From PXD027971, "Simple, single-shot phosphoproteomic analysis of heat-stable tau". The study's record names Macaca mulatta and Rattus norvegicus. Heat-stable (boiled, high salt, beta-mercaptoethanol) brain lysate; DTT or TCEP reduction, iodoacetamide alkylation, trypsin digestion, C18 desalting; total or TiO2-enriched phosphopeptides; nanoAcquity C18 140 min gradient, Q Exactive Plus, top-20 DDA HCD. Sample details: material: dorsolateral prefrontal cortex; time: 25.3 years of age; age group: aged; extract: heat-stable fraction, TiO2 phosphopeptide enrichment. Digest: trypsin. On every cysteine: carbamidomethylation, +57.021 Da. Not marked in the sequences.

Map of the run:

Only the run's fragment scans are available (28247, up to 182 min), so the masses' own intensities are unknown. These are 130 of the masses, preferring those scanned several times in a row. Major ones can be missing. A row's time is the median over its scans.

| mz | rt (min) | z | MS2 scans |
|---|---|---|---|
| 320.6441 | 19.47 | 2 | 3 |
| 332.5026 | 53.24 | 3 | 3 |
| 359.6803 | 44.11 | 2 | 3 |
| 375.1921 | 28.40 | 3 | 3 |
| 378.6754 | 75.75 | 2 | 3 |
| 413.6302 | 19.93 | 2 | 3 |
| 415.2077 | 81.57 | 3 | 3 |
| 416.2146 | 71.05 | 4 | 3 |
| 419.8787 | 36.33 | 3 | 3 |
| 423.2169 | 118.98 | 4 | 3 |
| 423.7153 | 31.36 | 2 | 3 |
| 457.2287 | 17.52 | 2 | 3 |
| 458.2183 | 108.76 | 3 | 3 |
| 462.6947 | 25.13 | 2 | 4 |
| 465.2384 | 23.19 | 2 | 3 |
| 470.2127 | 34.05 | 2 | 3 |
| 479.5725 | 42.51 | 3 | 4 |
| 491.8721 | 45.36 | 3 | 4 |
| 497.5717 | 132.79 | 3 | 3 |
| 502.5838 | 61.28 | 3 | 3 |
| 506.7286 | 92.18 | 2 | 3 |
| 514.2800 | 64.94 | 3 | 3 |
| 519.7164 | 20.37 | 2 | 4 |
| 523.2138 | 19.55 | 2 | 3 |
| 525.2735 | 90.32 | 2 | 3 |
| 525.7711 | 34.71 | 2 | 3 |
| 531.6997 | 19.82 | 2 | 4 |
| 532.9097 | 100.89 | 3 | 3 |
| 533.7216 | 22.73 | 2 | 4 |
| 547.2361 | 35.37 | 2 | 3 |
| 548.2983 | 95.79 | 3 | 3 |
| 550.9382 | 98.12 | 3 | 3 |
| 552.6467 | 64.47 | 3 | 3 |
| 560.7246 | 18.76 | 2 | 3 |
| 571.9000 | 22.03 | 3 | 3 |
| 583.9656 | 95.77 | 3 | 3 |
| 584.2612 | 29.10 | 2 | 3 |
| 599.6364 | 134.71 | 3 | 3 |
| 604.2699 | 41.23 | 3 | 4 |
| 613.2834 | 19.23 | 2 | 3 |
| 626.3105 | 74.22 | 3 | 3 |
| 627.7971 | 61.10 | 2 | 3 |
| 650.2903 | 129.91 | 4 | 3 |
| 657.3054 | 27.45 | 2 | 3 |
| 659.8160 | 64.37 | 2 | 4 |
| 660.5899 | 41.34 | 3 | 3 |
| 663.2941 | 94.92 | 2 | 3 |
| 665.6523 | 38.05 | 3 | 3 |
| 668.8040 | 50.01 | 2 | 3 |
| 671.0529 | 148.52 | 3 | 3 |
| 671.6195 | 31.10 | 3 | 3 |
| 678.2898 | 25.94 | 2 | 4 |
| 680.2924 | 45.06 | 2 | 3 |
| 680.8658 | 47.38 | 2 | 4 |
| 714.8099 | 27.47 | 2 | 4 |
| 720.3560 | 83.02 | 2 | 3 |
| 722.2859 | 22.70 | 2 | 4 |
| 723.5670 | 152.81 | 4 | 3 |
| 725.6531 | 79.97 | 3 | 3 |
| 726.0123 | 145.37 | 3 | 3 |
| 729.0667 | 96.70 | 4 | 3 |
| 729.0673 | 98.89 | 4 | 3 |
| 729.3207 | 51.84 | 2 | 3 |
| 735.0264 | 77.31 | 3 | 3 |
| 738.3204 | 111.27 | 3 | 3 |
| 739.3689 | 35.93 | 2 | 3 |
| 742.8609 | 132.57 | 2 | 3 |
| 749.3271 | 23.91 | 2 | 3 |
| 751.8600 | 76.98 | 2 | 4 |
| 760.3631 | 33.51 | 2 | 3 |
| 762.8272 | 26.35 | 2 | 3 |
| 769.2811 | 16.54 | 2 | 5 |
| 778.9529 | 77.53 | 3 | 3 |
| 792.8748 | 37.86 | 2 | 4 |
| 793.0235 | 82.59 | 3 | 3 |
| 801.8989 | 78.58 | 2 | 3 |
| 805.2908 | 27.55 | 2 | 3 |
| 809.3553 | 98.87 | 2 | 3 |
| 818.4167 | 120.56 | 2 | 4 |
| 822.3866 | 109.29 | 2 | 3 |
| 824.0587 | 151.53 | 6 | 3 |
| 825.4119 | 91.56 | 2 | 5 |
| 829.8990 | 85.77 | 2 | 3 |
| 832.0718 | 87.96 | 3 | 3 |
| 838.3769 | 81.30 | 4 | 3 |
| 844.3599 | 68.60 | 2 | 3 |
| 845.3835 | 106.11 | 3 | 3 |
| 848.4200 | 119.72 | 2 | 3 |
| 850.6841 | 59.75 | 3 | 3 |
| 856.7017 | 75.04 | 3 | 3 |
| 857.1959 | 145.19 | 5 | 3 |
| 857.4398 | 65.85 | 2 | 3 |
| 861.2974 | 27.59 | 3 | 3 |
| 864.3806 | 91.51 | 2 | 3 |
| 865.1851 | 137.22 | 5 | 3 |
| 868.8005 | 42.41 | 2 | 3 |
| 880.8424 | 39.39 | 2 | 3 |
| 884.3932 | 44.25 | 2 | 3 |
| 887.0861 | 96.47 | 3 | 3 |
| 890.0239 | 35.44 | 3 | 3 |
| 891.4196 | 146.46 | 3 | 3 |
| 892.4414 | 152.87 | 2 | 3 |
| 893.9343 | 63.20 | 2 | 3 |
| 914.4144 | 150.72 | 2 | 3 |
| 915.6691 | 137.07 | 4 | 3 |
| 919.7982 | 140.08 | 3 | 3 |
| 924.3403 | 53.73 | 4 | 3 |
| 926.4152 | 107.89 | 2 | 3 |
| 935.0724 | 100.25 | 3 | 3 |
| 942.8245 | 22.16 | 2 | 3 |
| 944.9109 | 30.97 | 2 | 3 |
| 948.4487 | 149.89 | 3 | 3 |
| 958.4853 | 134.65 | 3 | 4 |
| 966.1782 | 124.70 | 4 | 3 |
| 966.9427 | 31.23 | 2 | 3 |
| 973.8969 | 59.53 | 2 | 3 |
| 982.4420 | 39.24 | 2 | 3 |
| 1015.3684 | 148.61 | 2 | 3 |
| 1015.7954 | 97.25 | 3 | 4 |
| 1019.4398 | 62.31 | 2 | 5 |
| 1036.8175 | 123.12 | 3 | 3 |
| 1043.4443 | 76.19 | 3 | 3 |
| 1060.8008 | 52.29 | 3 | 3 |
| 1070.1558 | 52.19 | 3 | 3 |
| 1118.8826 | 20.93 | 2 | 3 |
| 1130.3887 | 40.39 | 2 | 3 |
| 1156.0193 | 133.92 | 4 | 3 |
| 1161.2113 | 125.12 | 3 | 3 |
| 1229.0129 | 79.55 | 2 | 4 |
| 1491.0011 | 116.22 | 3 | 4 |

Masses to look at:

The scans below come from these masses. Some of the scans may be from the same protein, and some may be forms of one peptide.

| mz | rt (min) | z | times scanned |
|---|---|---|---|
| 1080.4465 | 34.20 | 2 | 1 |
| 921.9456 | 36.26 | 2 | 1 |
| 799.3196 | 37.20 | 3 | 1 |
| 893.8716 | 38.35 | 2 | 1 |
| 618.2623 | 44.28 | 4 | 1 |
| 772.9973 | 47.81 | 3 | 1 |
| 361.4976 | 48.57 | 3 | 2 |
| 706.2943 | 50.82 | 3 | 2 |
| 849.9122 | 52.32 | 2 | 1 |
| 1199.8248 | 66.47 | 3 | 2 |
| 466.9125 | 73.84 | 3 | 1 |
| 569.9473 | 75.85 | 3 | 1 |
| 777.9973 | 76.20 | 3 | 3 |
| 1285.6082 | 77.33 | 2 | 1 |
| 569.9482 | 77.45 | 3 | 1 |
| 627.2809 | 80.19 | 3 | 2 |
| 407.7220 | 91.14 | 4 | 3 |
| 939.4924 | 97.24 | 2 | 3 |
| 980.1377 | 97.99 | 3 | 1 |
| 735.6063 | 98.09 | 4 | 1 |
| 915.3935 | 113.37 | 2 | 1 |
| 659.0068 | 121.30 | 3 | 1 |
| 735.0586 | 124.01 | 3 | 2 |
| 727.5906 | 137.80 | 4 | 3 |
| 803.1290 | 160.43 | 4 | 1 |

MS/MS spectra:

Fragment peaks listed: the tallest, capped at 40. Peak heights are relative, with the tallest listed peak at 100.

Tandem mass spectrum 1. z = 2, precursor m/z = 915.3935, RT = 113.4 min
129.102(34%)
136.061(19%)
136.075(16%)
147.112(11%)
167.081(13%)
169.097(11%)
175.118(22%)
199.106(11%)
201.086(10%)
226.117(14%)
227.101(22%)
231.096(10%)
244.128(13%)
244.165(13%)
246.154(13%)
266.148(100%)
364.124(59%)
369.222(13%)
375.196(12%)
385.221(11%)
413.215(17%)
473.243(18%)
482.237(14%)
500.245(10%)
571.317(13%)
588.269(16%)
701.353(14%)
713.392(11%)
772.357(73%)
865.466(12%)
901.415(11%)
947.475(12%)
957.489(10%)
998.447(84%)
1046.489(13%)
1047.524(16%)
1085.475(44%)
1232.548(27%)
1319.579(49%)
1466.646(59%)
Call: S[+79.9663]PVFSFSPEPGAGDEAR 99%
Ion assignments:
ion	m/z
b2-H3PO4	167.081
y1	175.118
PE-CO internal	199.106
EA internal	201.086
PGA internal	226.117
PE internal	227.101
y2	246.154
b3-H3PO4	266.148
b3	364.124
y3	375.196
b4-H3PO4	413.215
b5-H3PO4	500.245
y8	772.357
y10	998.447
y11	1085.475
y12	1232.548
y13	1319.579
y14	1466.646

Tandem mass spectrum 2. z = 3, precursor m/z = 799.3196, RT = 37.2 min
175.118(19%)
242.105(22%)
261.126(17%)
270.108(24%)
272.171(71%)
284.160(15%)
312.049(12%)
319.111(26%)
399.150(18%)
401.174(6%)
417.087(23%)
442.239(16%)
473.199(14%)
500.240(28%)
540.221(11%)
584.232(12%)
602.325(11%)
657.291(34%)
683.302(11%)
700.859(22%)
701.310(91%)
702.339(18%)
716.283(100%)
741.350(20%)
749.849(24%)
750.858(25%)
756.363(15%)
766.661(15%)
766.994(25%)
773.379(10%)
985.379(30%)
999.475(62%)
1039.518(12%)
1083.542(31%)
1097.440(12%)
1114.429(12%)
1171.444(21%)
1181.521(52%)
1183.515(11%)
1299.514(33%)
Call: REDEGEPGDEGQPEDKGS[+79.9663]QEK 90%
Ion assignments:
ion	m/z
PGD internal	270.108
EPGD internal	399.150
b3	401.174
y9-H3PO4^2	500.240
y9-H2O^2	540.221
PGDEGQ internal	584.232
y12-H3PO4^2	657.291
b6	716.283
parent-H3PO4^3	766.661
parent-H3PO4^3 isotope	766.994
y7-H3PO4	773.379
b9	985.379
y9-H3PO4	999.475
y9	1097.440
b10	1114.429
b11	1171.444
b12	1299.514

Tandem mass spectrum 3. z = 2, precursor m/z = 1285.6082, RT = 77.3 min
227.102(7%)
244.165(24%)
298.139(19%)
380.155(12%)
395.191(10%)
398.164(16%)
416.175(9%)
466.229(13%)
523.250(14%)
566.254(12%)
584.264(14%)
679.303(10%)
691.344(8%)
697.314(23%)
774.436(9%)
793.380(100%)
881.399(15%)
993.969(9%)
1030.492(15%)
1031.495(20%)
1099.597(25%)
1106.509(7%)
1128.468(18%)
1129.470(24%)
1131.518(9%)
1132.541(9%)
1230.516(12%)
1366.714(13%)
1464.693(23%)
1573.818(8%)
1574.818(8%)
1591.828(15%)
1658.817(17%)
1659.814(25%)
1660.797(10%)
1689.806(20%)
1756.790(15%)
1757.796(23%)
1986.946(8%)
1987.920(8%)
Call: EGAASPAPEAPQPTS[+79.9663]PVETSTQLPK 80%; or EGAASPAPEAPQPT[+79.9663]SPVETSTQLPK 10%
Ion assignments, taking the likeliest candidate:
ion	m/z
y2	244.165
APE internal	298.139
PAPE internal	395.191
b5-H2O	398.164
b5	416.175
PAPEA internal	466.229
PEAPQ internal	523.250
b7-H2O	566.254
b7	584.264
y7	774.436
b10	881.399
y18^2	993.969
y10	1099.597
b12	1106.509
y13-H3PO4	1366.714
y13	1464.693
y15-H3PO4	1591.828
y15	1689.806
y18	1986.946
b21-H3PO4	1987.920

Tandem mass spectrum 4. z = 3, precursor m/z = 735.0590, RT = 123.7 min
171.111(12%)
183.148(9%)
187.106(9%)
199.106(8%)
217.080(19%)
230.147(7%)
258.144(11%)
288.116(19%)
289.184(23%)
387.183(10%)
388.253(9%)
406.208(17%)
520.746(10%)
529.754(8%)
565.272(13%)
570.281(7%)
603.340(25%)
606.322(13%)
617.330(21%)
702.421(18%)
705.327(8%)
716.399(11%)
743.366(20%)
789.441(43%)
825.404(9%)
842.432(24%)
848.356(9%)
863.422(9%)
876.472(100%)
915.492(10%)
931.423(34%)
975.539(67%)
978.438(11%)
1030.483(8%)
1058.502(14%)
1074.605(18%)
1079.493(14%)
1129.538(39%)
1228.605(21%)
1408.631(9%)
Call: TKEQANAVSEAVVSSVNTVAAK 99%
Ion assignments:
ion	m/z
AV internal	171.111
VS internal	187.106
SE internal	217.080
b2	230.147
KE internal	258.144
SEA internal	288.116
y3	289.184
AVSE internal	387.183
y4	388.253
b10-H2O^2	520.746
b10^2	529.754
b11^2	565.272
y6	603.340
b7	743.366
y8	789.441
b8-NH3	825.404
b8	842.432
y9	876.472
y10	975.539
b10	1058.502
y11	1074.605
b11	1129.538
b12	1228.605

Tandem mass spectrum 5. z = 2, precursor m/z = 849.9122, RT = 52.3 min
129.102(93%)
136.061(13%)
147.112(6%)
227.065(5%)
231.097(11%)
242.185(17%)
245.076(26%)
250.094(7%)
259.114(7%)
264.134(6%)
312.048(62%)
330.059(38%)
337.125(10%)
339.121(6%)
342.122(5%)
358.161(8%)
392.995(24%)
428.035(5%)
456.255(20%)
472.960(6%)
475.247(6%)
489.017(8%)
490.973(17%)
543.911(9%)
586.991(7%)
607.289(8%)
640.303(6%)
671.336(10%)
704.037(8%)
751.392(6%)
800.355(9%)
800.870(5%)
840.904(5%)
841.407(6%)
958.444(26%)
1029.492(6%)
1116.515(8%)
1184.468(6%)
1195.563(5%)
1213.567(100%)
Call: EDLKPSAPQ[+0.9840]QEGEAAK 55%; or EDLKPSAPQQ[+0.9840]EGEAAK 40%
Ion assignments, taking the likeliest candidate:
ion	m/z
y1-H2O	129.102
y1	147.112
b2-H2O	227.065
b2	245.076
b3	358.161
y5	475.247
y12^2	607.289
y13^2	671.336
parent-H2O^2	840.904
parent-NH3^2	841.407
y9	958.444
y10	1029.492
y11	1116.515
y12-H2O	1195.563
y12	1213.567

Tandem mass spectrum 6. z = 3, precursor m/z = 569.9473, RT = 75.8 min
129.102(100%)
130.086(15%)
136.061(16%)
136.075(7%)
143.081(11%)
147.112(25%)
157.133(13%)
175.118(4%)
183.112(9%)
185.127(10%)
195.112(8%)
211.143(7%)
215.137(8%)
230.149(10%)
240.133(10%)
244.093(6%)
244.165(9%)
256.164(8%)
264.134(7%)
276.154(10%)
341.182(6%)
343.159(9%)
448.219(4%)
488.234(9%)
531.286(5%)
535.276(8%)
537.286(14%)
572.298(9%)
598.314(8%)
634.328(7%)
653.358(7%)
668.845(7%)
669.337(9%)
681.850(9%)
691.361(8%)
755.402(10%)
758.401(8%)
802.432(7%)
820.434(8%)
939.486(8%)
Call: TKENVVHS[+79.9663]VTSVAEK 45%; or TKENVVHSVTS[+79.9663]VAEK 35%; or TKENVVHSVT[+79.9663]SVAEK 20%
Ion assignments, taking the likeliest candidate:
ion	m/z
y1-H2O	129.102
y1-NH3	130.086
y1	147.112
b2	230.149
y2	276.154
b3-H2O	341.182
ENV internal	343.159
parent-H3PO4^3	537.286
b5	572.298
y6	634.328
b6-H2O	653.358
y8-H3PO4	802.432
y9-H3PO4	939.486

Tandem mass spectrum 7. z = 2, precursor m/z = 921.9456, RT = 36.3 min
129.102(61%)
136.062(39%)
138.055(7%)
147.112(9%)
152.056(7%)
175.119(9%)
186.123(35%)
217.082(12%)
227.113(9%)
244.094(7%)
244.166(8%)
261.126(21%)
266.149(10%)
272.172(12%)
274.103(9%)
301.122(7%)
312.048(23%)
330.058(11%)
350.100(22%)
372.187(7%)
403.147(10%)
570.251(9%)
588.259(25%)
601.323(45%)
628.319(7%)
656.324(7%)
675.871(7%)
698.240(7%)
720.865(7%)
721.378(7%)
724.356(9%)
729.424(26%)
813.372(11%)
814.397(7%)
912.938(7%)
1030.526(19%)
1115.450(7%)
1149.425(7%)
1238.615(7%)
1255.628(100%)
Call: SEGEGKPQGEDKPASQAK 90%
Ion assignments:
ion	m/z
y1-H2O	129.102
y1	147.112
GK internal	186.123
b2	217.082
GEG internal	244.094
b3	274.103
GEGK internal	372.187
b4	403.147
b6-H2O	570.251
b6	588.259
y6	601.323
y12^2	628.319
y14^2	720.865
y7	729.424
b8	813.372
parent-H2O^2	912.938
y10	1030.526
y12-NH3	1238.615
y12	1255.628

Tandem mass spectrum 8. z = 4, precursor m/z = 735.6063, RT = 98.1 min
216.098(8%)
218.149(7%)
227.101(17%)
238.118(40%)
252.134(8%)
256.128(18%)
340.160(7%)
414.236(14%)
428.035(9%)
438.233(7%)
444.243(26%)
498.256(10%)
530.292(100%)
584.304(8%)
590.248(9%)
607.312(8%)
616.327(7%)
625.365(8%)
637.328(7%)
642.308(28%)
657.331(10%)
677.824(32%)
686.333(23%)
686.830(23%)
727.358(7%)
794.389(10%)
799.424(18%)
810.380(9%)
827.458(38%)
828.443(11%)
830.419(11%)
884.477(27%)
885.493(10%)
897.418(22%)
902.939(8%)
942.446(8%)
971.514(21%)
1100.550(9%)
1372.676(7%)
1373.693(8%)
Call: TTHPAGALS[+79.9663]PGGGQSAPASLESGPSLPGTQK via the M+1 peak 55%; or something unlisted 45%
Ion assignments:
ion	m/z
SAP-H2O internal	238.118
SAP internal	256.128
b3	340.160
y8^2	414.236
PASLE internal	498.256
y5	530.292
y6-H2O	625.365
b16-H3PO4^2	686.830
y8	827.458
y9	884.477
y10	971.514
y11	1100.550
b16-H3PO4	1372.676

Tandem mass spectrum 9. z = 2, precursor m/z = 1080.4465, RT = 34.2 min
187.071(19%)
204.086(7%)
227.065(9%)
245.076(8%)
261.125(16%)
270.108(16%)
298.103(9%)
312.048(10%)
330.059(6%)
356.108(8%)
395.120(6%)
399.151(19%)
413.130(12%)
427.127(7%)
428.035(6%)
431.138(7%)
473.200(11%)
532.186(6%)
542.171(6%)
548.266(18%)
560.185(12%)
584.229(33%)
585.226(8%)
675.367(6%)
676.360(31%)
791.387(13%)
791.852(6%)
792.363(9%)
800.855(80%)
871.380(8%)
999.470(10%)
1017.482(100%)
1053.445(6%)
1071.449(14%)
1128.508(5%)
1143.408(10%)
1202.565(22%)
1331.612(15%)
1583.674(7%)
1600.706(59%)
Call: EDEGEPGDEGQPEDKGSQEK 90%
Ion assignments:
ion	m/z
EG internal	187.071
b2-H2O	227.065
b2	245.076
PGD internal	270.108
b3-H2O	356.108
EPGD internal	399.151
b4-H2O	413.130
b4	431.138
a5	532.186
b5-H2O	542.171
y5	548.266
b5	560.185
PGDEGQ internal	584.229
y6	676.360
y7	791.387
y15-H2O^2	791.852
y15^2	800.855
y9-H2O	999.470
y9	1017.482
y10-NH3	1128.508
b11	1143.408
y11	1202.565
y12	1331.612
y15-NH3	1583.674
y15	1600.706

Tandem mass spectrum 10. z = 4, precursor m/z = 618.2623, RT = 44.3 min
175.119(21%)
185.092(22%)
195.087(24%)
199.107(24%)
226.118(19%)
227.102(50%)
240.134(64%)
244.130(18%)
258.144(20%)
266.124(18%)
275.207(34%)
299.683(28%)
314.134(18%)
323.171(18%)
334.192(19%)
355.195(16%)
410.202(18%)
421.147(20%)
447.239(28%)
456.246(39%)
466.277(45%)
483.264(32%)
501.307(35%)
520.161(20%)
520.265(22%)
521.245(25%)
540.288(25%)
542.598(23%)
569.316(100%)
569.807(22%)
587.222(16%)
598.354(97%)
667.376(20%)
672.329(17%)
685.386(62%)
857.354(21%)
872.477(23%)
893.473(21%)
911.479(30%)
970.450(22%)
Call: no confident match

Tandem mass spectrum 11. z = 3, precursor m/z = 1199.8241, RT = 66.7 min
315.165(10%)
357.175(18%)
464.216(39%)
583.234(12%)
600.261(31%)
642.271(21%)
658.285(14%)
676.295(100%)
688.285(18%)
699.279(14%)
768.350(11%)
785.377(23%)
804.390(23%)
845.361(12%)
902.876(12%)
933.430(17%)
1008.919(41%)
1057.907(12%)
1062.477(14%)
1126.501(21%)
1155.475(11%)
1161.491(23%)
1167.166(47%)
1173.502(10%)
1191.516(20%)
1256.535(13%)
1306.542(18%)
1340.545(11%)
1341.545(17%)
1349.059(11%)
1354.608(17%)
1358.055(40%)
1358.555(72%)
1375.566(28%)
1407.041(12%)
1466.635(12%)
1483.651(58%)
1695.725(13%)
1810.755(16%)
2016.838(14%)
Call: NLENEGKPEDEVEPDDEGKS[+79.9663]DEEEKPDMEGK 99%
Ion assignments:
ion	m/z
y3-H2O	315.165
b3	357.175
y4	464.216
b5-NH3	583.234
b5	600.261
PDDEGK internal	642.271
y6-H2O	658.285
y6	676.295
y12-H3PO4^2	688.285
PEDEVE internal	699.279
b7-NH3	768.350
b7	785.377
y7	804.390
y15-H3PO4^2	845.361
y16-H3PO4^2	902.876
y8	933.430
y18-H3PO4^2	1008.919
y18^2	1057.907
y9	1062.477
b10	1126.501
parent-H3PO4^3	1167.166
y10-H2O	1173.502
y10	1191.516
y11	1306.542
b12	1354.608
y24-H3PO4^2	1358.055
y24-H3PO4^2 isotope	1358.555
y12-H3PO4	1375.566
y24^2	1407.041
b13-NH3	1466.635
b13	1483.651
b15	1695.725
b16	1810.755
y18-H3PO4	2016.838

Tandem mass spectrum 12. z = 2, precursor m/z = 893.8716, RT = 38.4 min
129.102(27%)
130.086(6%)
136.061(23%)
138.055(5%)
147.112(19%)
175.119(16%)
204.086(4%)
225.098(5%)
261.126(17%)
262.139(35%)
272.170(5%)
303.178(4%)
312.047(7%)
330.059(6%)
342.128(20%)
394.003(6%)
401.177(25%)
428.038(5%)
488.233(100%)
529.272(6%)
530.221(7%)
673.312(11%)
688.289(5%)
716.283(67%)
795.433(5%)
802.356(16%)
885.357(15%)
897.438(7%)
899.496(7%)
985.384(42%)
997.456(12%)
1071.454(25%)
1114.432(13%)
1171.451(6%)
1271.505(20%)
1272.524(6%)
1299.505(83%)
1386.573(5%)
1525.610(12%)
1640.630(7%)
Against scan 2, the neutral mass is about 609.21 Da lighter. Shared peaks include that scan's b3, b6, b9, b10, b11 and b12. Shifted by that mass: that scan's y9 to 488.233 (y4 here).
Call: REDEGEPGDEGQPEDK 99%
Ion assignments:
ion	m/z
y1-H2O	129.102
y1-NH3	130.086
y1	147.112
y2	262.139
PED internal	342.128
b3	401.177
y4	488.233
b4	530.221
y6	673.312
a6	688.289
b6	716.283
y7	802.356
parent-NH3^2	885.357
b9	985.384
y10	1071.454
b10	1114.432
b11	1171.451
a12	1271.505
b12	1299.505
y13	1386.573
b14	1525.610
b15	1640.630

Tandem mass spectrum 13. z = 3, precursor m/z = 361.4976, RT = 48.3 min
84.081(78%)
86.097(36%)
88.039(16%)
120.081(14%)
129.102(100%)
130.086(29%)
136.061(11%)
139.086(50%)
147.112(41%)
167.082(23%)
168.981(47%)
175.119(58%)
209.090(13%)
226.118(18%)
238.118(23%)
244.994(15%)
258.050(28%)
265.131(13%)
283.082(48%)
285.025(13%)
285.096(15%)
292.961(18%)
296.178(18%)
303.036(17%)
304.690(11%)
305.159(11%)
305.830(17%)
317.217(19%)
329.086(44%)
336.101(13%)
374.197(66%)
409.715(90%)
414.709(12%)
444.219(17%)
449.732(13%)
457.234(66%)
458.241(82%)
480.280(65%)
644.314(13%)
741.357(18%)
Call: S[+79.9663]PAFRGPDR 99%
Ion assignments:
ion	m/z
imm. D	88.039
imm. F	120.081
b2-H3PO4	167.082
y1	175.119
b3-H3PO4	238.118
y8^3	305.830
y6^2	374.197
y7^2	409.715
y4	444.219
y8-NH3^2	449.732
y8^2	458.241

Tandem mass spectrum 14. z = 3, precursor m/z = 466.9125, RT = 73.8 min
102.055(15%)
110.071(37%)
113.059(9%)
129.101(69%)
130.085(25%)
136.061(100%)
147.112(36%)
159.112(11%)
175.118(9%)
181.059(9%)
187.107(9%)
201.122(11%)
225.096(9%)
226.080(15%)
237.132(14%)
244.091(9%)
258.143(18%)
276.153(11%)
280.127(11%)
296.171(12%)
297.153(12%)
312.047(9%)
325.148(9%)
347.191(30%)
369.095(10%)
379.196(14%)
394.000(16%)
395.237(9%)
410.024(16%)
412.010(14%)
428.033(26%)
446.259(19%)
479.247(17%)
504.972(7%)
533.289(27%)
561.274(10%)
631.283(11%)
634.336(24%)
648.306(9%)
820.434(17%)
Call: ENVVHSVTSVAEK 99%
Ion assignments:
ion	m/z
a1	102.055
imm. H	110.071
y1-H2O	129.101
y1-NH3	130.085
y1	147.112
SV-CO internal	159.112
SV internal	187.107
VT internal	201.122
HS internal	225.096
b2-H2O	226.080
VH internal	237.132
b2	244.091
y2-H2O	258.143
y2	276.153
b3-H2O	325.148
y3	347.191
y4	446.259
y9^2	479.247
y5	533.289
b5-H2O	561.274
y6	634.336
b6-H2O	648.306
y8	820.434

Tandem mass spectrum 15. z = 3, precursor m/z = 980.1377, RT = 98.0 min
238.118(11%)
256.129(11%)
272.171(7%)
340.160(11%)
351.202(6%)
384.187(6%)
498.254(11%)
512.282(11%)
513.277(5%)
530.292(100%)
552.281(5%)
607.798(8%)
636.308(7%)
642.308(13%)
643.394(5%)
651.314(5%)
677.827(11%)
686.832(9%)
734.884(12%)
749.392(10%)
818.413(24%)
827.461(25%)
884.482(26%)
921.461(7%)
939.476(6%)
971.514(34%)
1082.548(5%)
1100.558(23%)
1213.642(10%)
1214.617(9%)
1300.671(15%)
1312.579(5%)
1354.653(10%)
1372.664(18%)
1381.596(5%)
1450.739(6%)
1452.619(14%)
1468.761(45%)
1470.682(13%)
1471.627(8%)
Call: TTHPAGALS[+79.9663]PGGGQSAPASLESGPSLPGTQK 90%
Ion assignments:
ion	m/z
SAP-H2O internal	238.118
SAP internal	256.129
b3	340.160
QSAP internal	384.187
PASLE internal	498.254
y5-H2O	512.282
y5	530.292
b14-H3PO4^2	607.798
b7	636.308
b15-H3PO4^2	651.314
b16-H3PO4^2	686.832
y15^2	734.884
b8	749.392
b9-H3PO4	818.413
y8	827.461
y9	884.482
y10	971.514
y11-H2O	1082.548
y11	1100.558
y12	1213.642
y13	1300.671
b16-H3PO4	1372.664
b15-H2O	1381.596
y15-H2O	1450.739
b16-H2O	1452.619
y15	1468.761

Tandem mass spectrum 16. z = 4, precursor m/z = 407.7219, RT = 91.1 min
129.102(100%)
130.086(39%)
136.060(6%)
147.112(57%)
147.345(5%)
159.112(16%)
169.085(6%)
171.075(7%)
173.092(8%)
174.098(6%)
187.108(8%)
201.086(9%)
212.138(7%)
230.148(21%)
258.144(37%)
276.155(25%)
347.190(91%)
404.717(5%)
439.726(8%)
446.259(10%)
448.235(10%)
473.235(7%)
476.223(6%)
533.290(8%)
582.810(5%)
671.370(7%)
Relative to scan 14, this peptide measures about 229.14 Da heavier. Shared peaks include that scan's y1, y2, y3, y4 and y5. Shifted by that mass: scan 14's b2 to 473.235 (b4 here).
Call: TKENVVHSVTSVAEK 99%
Ion assignments:
ion	m/z
y1-H2O	129.102
y1-NH3	130.086
y1	147.112
SV-CO internal	159.112
AE-CO internal	173.092
y3^2	174.098
SV internal	187.108
AE internal	201.086
b2-H2O	212.138
b2	230.148
y2-H2O	258.144
y2	276.155
y3	347.190
b7^2	404.717
y4	446.259
b8^2	448.235
b4	473.235
y5	533.290
b6	671.370

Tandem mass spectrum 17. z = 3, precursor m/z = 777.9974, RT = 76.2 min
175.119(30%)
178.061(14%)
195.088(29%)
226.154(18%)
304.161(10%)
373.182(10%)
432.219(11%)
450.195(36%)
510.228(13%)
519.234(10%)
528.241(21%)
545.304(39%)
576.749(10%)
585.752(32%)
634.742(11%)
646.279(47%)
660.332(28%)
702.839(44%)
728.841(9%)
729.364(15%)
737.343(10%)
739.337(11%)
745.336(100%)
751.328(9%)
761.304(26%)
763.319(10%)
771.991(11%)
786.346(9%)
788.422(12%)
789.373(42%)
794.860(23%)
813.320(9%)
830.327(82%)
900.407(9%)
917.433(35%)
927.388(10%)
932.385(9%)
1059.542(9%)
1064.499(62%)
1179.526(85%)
Call: TDRGTDDS[+79.9663]PKDFQEDLQER 99%
Ion assignments:
ion	m/z
y1	175.119
PK internal	226.154
y2	304.161
b3	373.182
y3	432.219
b10-H3PO4^2	528.241
y4	545.304
b11-H3PO4^2	585.752
b11^2	634.742
b6	646.279
y5	660.332
y11^2	702.839
parent-H3PO4^3	745.336
b7	761.304
parent-H2O^3	771.991
y12^2	786.346
y6	789.373
y13-H3PO4^2	794.860
b8-H3PO4	830.327
y7-NH3	900.407
y7	917.433
b9-H3PO4	927.388
y8	1064.499
y9	1179.526

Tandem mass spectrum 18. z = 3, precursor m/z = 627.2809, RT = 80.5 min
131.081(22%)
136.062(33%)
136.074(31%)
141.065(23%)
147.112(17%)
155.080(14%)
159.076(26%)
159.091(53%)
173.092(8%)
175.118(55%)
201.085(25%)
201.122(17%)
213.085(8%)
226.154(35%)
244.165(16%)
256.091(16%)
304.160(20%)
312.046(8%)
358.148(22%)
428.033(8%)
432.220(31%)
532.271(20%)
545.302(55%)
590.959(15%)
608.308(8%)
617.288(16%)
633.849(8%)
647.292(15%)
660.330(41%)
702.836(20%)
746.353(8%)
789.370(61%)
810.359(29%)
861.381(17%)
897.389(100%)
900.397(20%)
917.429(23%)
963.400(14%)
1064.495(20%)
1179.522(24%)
Against scan 17, this peptide measures about 452.15 Da lighter. Shared peaks include scan 17's y3, y4, y5, y6, y7, y8, y9 and y11^2.
Call: GTDDSPKDFQEDLQER 99%
Ion assignments:
ion	m/z
a2	131.081
b2-H2O	141.065
b2	159.076
y1	175.118
PK internal	226.154
b3-H2O	256.091
y2	304.160
y3	432.220
y4	545.302
y5	660.330
y11^2	702.836
y12^2	746.353
y6	789.370
y14^2	861.381
y7-NH3	900.397
y7	917.429
b9	963.400
y8	1064.495
y9	1179.522

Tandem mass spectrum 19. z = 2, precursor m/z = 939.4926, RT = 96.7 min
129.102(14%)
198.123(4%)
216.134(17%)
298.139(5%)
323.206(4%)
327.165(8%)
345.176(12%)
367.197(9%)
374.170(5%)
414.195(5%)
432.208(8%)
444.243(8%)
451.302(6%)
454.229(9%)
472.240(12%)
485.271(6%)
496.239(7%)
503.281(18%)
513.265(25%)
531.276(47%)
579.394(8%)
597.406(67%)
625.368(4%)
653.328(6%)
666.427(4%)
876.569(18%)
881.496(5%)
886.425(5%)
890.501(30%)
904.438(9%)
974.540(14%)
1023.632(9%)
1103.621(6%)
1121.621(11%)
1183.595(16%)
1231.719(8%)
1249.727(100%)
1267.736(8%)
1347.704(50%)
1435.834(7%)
Call: no confident match

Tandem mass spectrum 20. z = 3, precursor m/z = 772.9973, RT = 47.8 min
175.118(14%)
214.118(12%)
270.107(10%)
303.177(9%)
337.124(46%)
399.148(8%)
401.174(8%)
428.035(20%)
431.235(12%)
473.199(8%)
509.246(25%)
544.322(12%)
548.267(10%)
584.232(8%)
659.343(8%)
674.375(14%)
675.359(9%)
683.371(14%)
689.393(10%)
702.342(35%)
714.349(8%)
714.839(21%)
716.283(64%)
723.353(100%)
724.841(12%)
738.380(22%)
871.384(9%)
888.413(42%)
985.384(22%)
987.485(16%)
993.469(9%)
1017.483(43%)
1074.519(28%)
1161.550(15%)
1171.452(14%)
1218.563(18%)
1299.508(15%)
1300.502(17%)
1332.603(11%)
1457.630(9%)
Call: REDEGEPGDEGQPEDKGSQEK via the M+1 peak 80%; or REDEGEPGDEGQ[+0.9840]PEDKGSQEK 10%
Ion assignments, taking the likeliest candidate:
ion	m/z
PGD internal	270.107
EPGD internal	399.148
b3	401.174
y9^2	509.246
y5	548.267
PGDEGQ internal	584.232
b6	716.283
b9	985.384
y9	1017.483
b11	1171.452
b12	1299.508
b12 isotope	1300.502

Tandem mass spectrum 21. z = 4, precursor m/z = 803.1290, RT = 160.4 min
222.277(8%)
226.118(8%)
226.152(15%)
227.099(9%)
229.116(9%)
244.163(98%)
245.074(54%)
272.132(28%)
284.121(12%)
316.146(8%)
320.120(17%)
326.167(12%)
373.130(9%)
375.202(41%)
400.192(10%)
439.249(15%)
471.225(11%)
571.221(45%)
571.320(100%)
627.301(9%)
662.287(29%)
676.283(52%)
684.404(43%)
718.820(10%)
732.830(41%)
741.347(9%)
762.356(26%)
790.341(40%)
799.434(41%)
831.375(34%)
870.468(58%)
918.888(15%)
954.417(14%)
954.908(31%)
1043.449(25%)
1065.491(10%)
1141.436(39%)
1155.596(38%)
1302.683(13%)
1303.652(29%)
Call: RN[+0.9840]GAAGPHS[+79.9663]PDPLLDEQAFGDLADLPVMPK 90%
Ion assignments:
ion	m/z
AGP internal	226.118
y2-H2O	226.152
LD internal	229.116
y2	244.163
DE internal	245.074
b2	272.132
FGD internal	320.120
DPL internal	326.167
DEQ internal	373.130
y3	375.202
b4	400.192
DPLL internal	439.249
b5	471.225
b11^2	571.221
y5	571.320
b13-H3PO4^2	627.301
b13^2	676.283
y6	684.404
b14^2	732.830
b15-H3PO4^2	741.347
b8	762.356
b15^2	790.341
y7	799.434
b9-H3PO4	831.375
y8	870.468
b17^2	918.888
b18^2	954.417
b11-H3PO4	1043.449
b11	1141.436
y11	1155.596

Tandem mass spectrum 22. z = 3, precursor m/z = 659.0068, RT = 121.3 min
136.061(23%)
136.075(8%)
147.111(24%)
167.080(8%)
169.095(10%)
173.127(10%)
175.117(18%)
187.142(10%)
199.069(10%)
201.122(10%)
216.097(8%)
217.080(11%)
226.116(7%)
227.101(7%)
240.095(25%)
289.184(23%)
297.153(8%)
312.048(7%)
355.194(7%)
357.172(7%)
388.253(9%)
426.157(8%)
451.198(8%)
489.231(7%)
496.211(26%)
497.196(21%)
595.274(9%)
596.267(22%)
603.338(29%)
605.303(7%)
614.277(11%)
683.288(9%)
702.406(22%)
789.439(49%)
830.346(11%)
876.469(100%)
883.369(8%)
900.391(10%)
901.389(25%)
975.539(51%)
Relative to scan 4, this peptide measures about 228.16 Da lighter. Shared peaks include scan 4's y3, y4, y6, y8, y9 and y10. Shifted by that mass: that scan's b8 to 614.277 (b6 here), b10 to 830.346 (b8 here), b11 to 901.389 (b9 here).
Call: EQAN[+0.9840]AVSEAVVSSVNTVAAK 90%
Ion assignments:
ion	m/z
y1	147.111
SE-H2O internal	199.069
y2-NH3	201.122
NT internal	216.097
SE internal	217.080
b2-H2O	240.095
y3	289.184
AN[+0.9840]AV internal	357.172
y4	388.253
b4-H2O	426.157
b5-H2O	497.196
b6-H2O	596.267
y6	603.338
b6	614.277
b7-H2O	683.288
y7	702.406
y8	789.439
b8	830.346
y9	876.469
b9-H2O	883.369
b9	901.389
y10	975.539

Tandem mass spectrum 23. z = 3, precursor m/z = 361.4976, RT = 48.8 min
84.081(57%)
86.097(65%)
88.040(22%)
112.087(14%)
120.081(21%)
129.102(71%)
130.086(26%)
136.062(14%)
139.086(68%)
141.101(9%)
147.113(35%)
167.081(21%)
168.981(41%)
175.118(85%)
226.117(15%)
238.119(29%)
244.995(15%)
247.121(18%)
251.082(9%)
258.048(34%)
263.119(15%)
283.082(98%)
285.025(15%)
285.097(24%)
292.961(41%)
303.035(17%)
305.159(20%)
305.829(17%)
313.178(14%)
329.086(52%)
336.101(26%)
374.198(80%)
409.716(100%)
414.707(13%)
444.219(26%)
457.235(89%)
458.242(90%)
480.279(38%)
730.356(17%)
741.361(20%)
The same precursor as scan 13. The peaks in common include scan 13's y1, y4, y6^2, y7^2, y8^2 and y8^3.
Call: S[+79.9663]PAFRGPDR 99%
Ion assignments:
ion	m/z
imm. D	88.040
imm. R-NH3	112.087
imm. F	120.081
b2-H3PO4	167.081
y1	175.118
b3-H3PO4	238.119
y8^3	305.829
y6^2	374.198
y7^2	409.716
y4	444.219
y8^2	458.242
y6-NH3	730.356

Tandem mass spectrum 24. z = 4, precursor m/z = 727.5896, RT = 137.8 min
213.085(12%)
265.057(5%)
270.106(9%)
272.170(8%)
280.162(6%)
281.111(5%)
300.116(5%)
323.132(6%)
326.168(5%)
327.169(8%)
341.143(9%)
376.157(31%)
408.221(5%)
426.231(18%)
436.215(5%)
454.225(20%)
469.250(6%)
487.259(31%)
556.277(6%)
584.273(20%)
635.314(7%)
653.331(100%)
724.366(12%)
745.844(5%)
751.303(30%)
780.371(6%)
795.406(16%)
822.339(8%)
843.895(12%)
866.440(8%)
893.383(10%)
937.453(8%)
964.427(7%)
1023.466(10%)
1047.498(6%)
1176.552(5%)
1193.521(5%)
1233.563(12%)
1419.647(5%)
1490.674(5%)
Call: AGPDLPSLPSHALEDEGWAAAAPS[+79.9663]PGSAR 90%
Ion assignments:
ion	m/z
PD internal	213.085
PS[+79.9663] internal	265.057
GPD internal	270.106
b4-H2O	323.132
PDL internal	326.168
y7-H3PO4^2	327.169
b4	341.143
y7^2	376.157
a5	426.231
b5-H2O	436.215
b5	454.225
y5-H2O	469.250
y5	487.259
y6-H3PO4	556.277
PSHALE internal	635.314
y7-H3PO4	653.331
y8-H3PO4	724.366
y7	751.303
y9-H3PO4	795.406
y8	822.339
b17^2	843.895
y10-H3PO4	866.440
y9	893.383

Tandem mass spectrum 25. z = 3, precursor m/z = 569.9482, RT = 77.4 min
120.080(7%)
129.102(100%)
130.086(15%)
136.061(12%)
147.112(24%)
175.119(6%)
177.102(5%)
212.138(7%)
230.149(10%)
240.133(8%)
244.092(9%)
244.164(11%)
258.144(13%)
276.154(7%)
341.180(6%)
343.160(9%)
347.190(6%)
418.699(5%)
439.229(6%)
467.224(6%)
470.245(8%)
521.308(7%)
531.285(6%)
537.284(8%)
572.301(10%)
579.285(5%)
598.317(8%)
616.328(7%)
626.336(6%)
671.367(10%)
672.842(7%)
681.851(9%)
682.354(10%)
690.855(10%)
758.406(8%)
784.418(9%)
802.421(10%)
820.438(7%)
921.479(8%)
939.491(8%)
Against scan 16, the neutral mass is about 79.96 Da heavier. Recurring here: that scan's b2, b6, y1, y2 and y3.
Call: TKENVVHS[+79.9663]VTSVAEK 70%; or TKENVVHSVT[+79.9663]SVAEK 25%
Ion assignments, taking the likeliest candidate:
ion	m/z
y1-H2O	129.102
y1-NH3	130.086
y1	147.112
b2-H2O	212.138
b2	230.149
y2-H2O	258.144
y2	276.154
b3-H2O	341.180
ENV internal	343.160
y3	347.190
b8-H3PO4^2	439.229
y9-H3PO4^2	470.245
parent-H3PO4^3	537.284
b5	572.301
y6-H2O	616.328
y12-H3PO4^2	626.336
b6	671.367
y13-H3PO4^2	690.855
y8-H3PO4	802.421
y9-H3PO4	939.491

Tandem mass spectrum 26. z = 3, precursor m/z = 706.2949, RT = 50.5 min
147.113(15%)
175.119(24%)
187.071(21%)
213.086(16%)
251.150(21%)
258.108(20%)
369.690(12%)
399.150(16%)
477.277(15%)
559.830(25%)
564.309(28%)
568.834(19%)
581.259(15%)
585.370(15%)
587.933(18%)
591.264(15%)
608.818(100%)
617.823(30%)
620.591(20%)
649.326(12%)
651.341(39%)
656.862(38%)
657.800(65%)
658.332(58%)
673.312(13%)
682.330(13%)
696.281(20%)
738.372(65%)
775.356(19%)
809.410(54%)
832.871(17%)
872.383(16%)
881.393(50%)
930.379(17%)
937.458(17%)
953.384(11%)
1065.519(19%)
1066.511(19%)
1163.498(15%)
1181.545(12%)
Call: AGEPDGES[+79.9663]LDEQASSSSSKR 99%
Ion assignments:
ion	m/z
y1	175.119
GE internal	187.071
PD internal	213.086
b3	258.108
y7^2	369.690
GEPD internal	399.150
y4	477.277
y5	564.309
y17^3	620.591
y6	651.341
y13-H3PO4^2	682.330
y7	738.372
y15-H3PO4^2	775.356
y8	809.410
y16-H3PO4^2	832.871
y17-H3PO4^2	881.393
y17^2	930.379
b10-H3PO4	953.384
y10	1066.511
y11	1181.545

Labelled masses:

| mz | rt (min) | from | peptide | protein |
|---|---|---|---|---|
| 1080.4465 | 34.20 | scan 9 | EDEGEPGDEGQPEDKGSQEK | TCEAL6 |
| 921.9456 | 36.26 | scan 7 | SEGEGKPQGEDKPASQAK | TCEAL6 |
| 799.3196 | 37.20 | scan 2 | REDEGEPGDEGQPEDKGS[+79.9663]QEK | TCEAL6 |
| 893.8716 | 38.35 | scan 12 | REDEGEPGDEGQPEDK | TCEAL6 |
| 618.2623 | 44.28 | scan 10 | not assigned | - |
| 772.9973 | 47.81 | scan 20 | REDEGEPGDEGQPEDKGSQEK via the M+1 peak (uncertain) | TCEAL6 |
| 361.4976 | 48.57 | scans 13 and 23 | S[+79.9663]PAFRGPDR | CDC42EP4 |
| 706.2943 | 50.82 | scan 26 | AGEPDGES[+79.9663]LDEQASSSSSKR | CDC42EP4 |
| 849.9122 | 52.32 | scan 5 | EDLKPSAPQ[+0.9840]QEGEAAK (site uncertain) | Gamma-synuclein (A0A8J8XDQ0) |
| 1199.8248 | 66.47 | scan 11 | NLENEGKPEDEVEPDDEGKS[+79.9663]DEEEKPDMEGK | TCEAL6 |
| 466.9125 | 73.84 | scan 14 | ENVVHSVTSVAEK | Gamma-synuclein (A0A8J8XDQ0) |
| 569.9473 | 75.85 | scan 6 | TKENVVHS[+79.9663]VTSVAEK (site uncertain) | Gamma-synuclein (A0A8J8XDQ0) |
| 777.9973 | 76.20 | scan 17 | TDRGTDDS[+79.9663]PKDFQEDLQER | TCEAL6 |
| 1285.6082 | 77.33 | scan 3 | EGAASPAPEAPQPTS[+79.9663]PVETSTQLPK (site uncertain) | CCDC9 |
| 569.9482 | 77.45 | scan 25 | TKENVVHS[+79.9663]VTSVAEK (site uncertain) | Gamma-synuclein (A0A8J8XDQ0) |
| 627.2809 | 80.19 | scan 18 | GTDDSPKDFQEDLQER | TCEAL6 |
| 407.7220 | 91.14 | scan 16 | TKENVVHSVTSVAEK | Gamma-synuclein (A0A8J8XDQ0) |
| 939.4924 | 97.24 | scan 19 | not assigned | - |
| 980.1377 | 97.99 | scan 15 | TTHPAGALS[+79.9663]PGGGQSAPASLESGPSLPGTQK | CCDC9 |
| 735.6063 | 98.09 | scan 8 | TTHPAGALS[+79.9663]PGGGQSAPASLESGPSLPGTQK via the M+1 peak (uncertain) | CCDC9, if the peptide is right |
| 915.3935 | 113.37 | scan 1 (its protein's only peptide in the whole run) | S[+79.9663]PVFSFSPEPGAGDEAR | BRSK1 (rests on one peptide) |
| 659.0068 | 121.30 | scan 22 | EQAN[+0.9840]AVSEAVVSSVNTVAAK | Gamma-synuclein (A0A8J8XDQ0) |
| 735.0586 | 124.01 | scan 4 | TKEQANAVSEAVVSSVNTVAAK | Gamma-synuclein (A0A8J8XDQ0) |
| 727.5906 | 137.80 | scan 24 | AGPDLPSLPSHALEDEGWAAAAPS[+79.9663]PGSAR | CDC42EP4 |
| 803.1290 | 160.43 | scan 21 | RN[+0.9840]GAAGPHS[+79.9663]PDPLLDEQAFGDLADLPVMPK | CDC42EP4 |

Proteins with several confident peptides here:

- Scans 2, 7, 9, 11, 12, 17, 18 and 20: 7 peptides of Transcription elongation factor A like 6 (TCEAL6, F6V1R2). These scans cover residues 11-41, 48-68, 72-89 and 114-132 of its 200 residues.
- Scans 3 and 15: 2 peptides of Coiled-coil domain containing 9 (CCDC9, A0A5F7ZUE4). These scans cover residues 372-396 and 511-541 of its 585 residues. Scan 8 may belong here too.
- Scans 4, 5, 6, 14, 16, 22 and 25: 5 peptides of Gamma-synuclein (EGK_19662, A0A8J8XDQ0). These scans cover residues 44-80 and 98-113 of its 127 residues.
- Scans 13, 21, 23, 24 and 26: 4 peptides of CDC42 effector protein 4 (CDC42EP4, F7F354). These scans cover residues 57-76, 166-195, 269-297 and 322-330 of its 356 residues.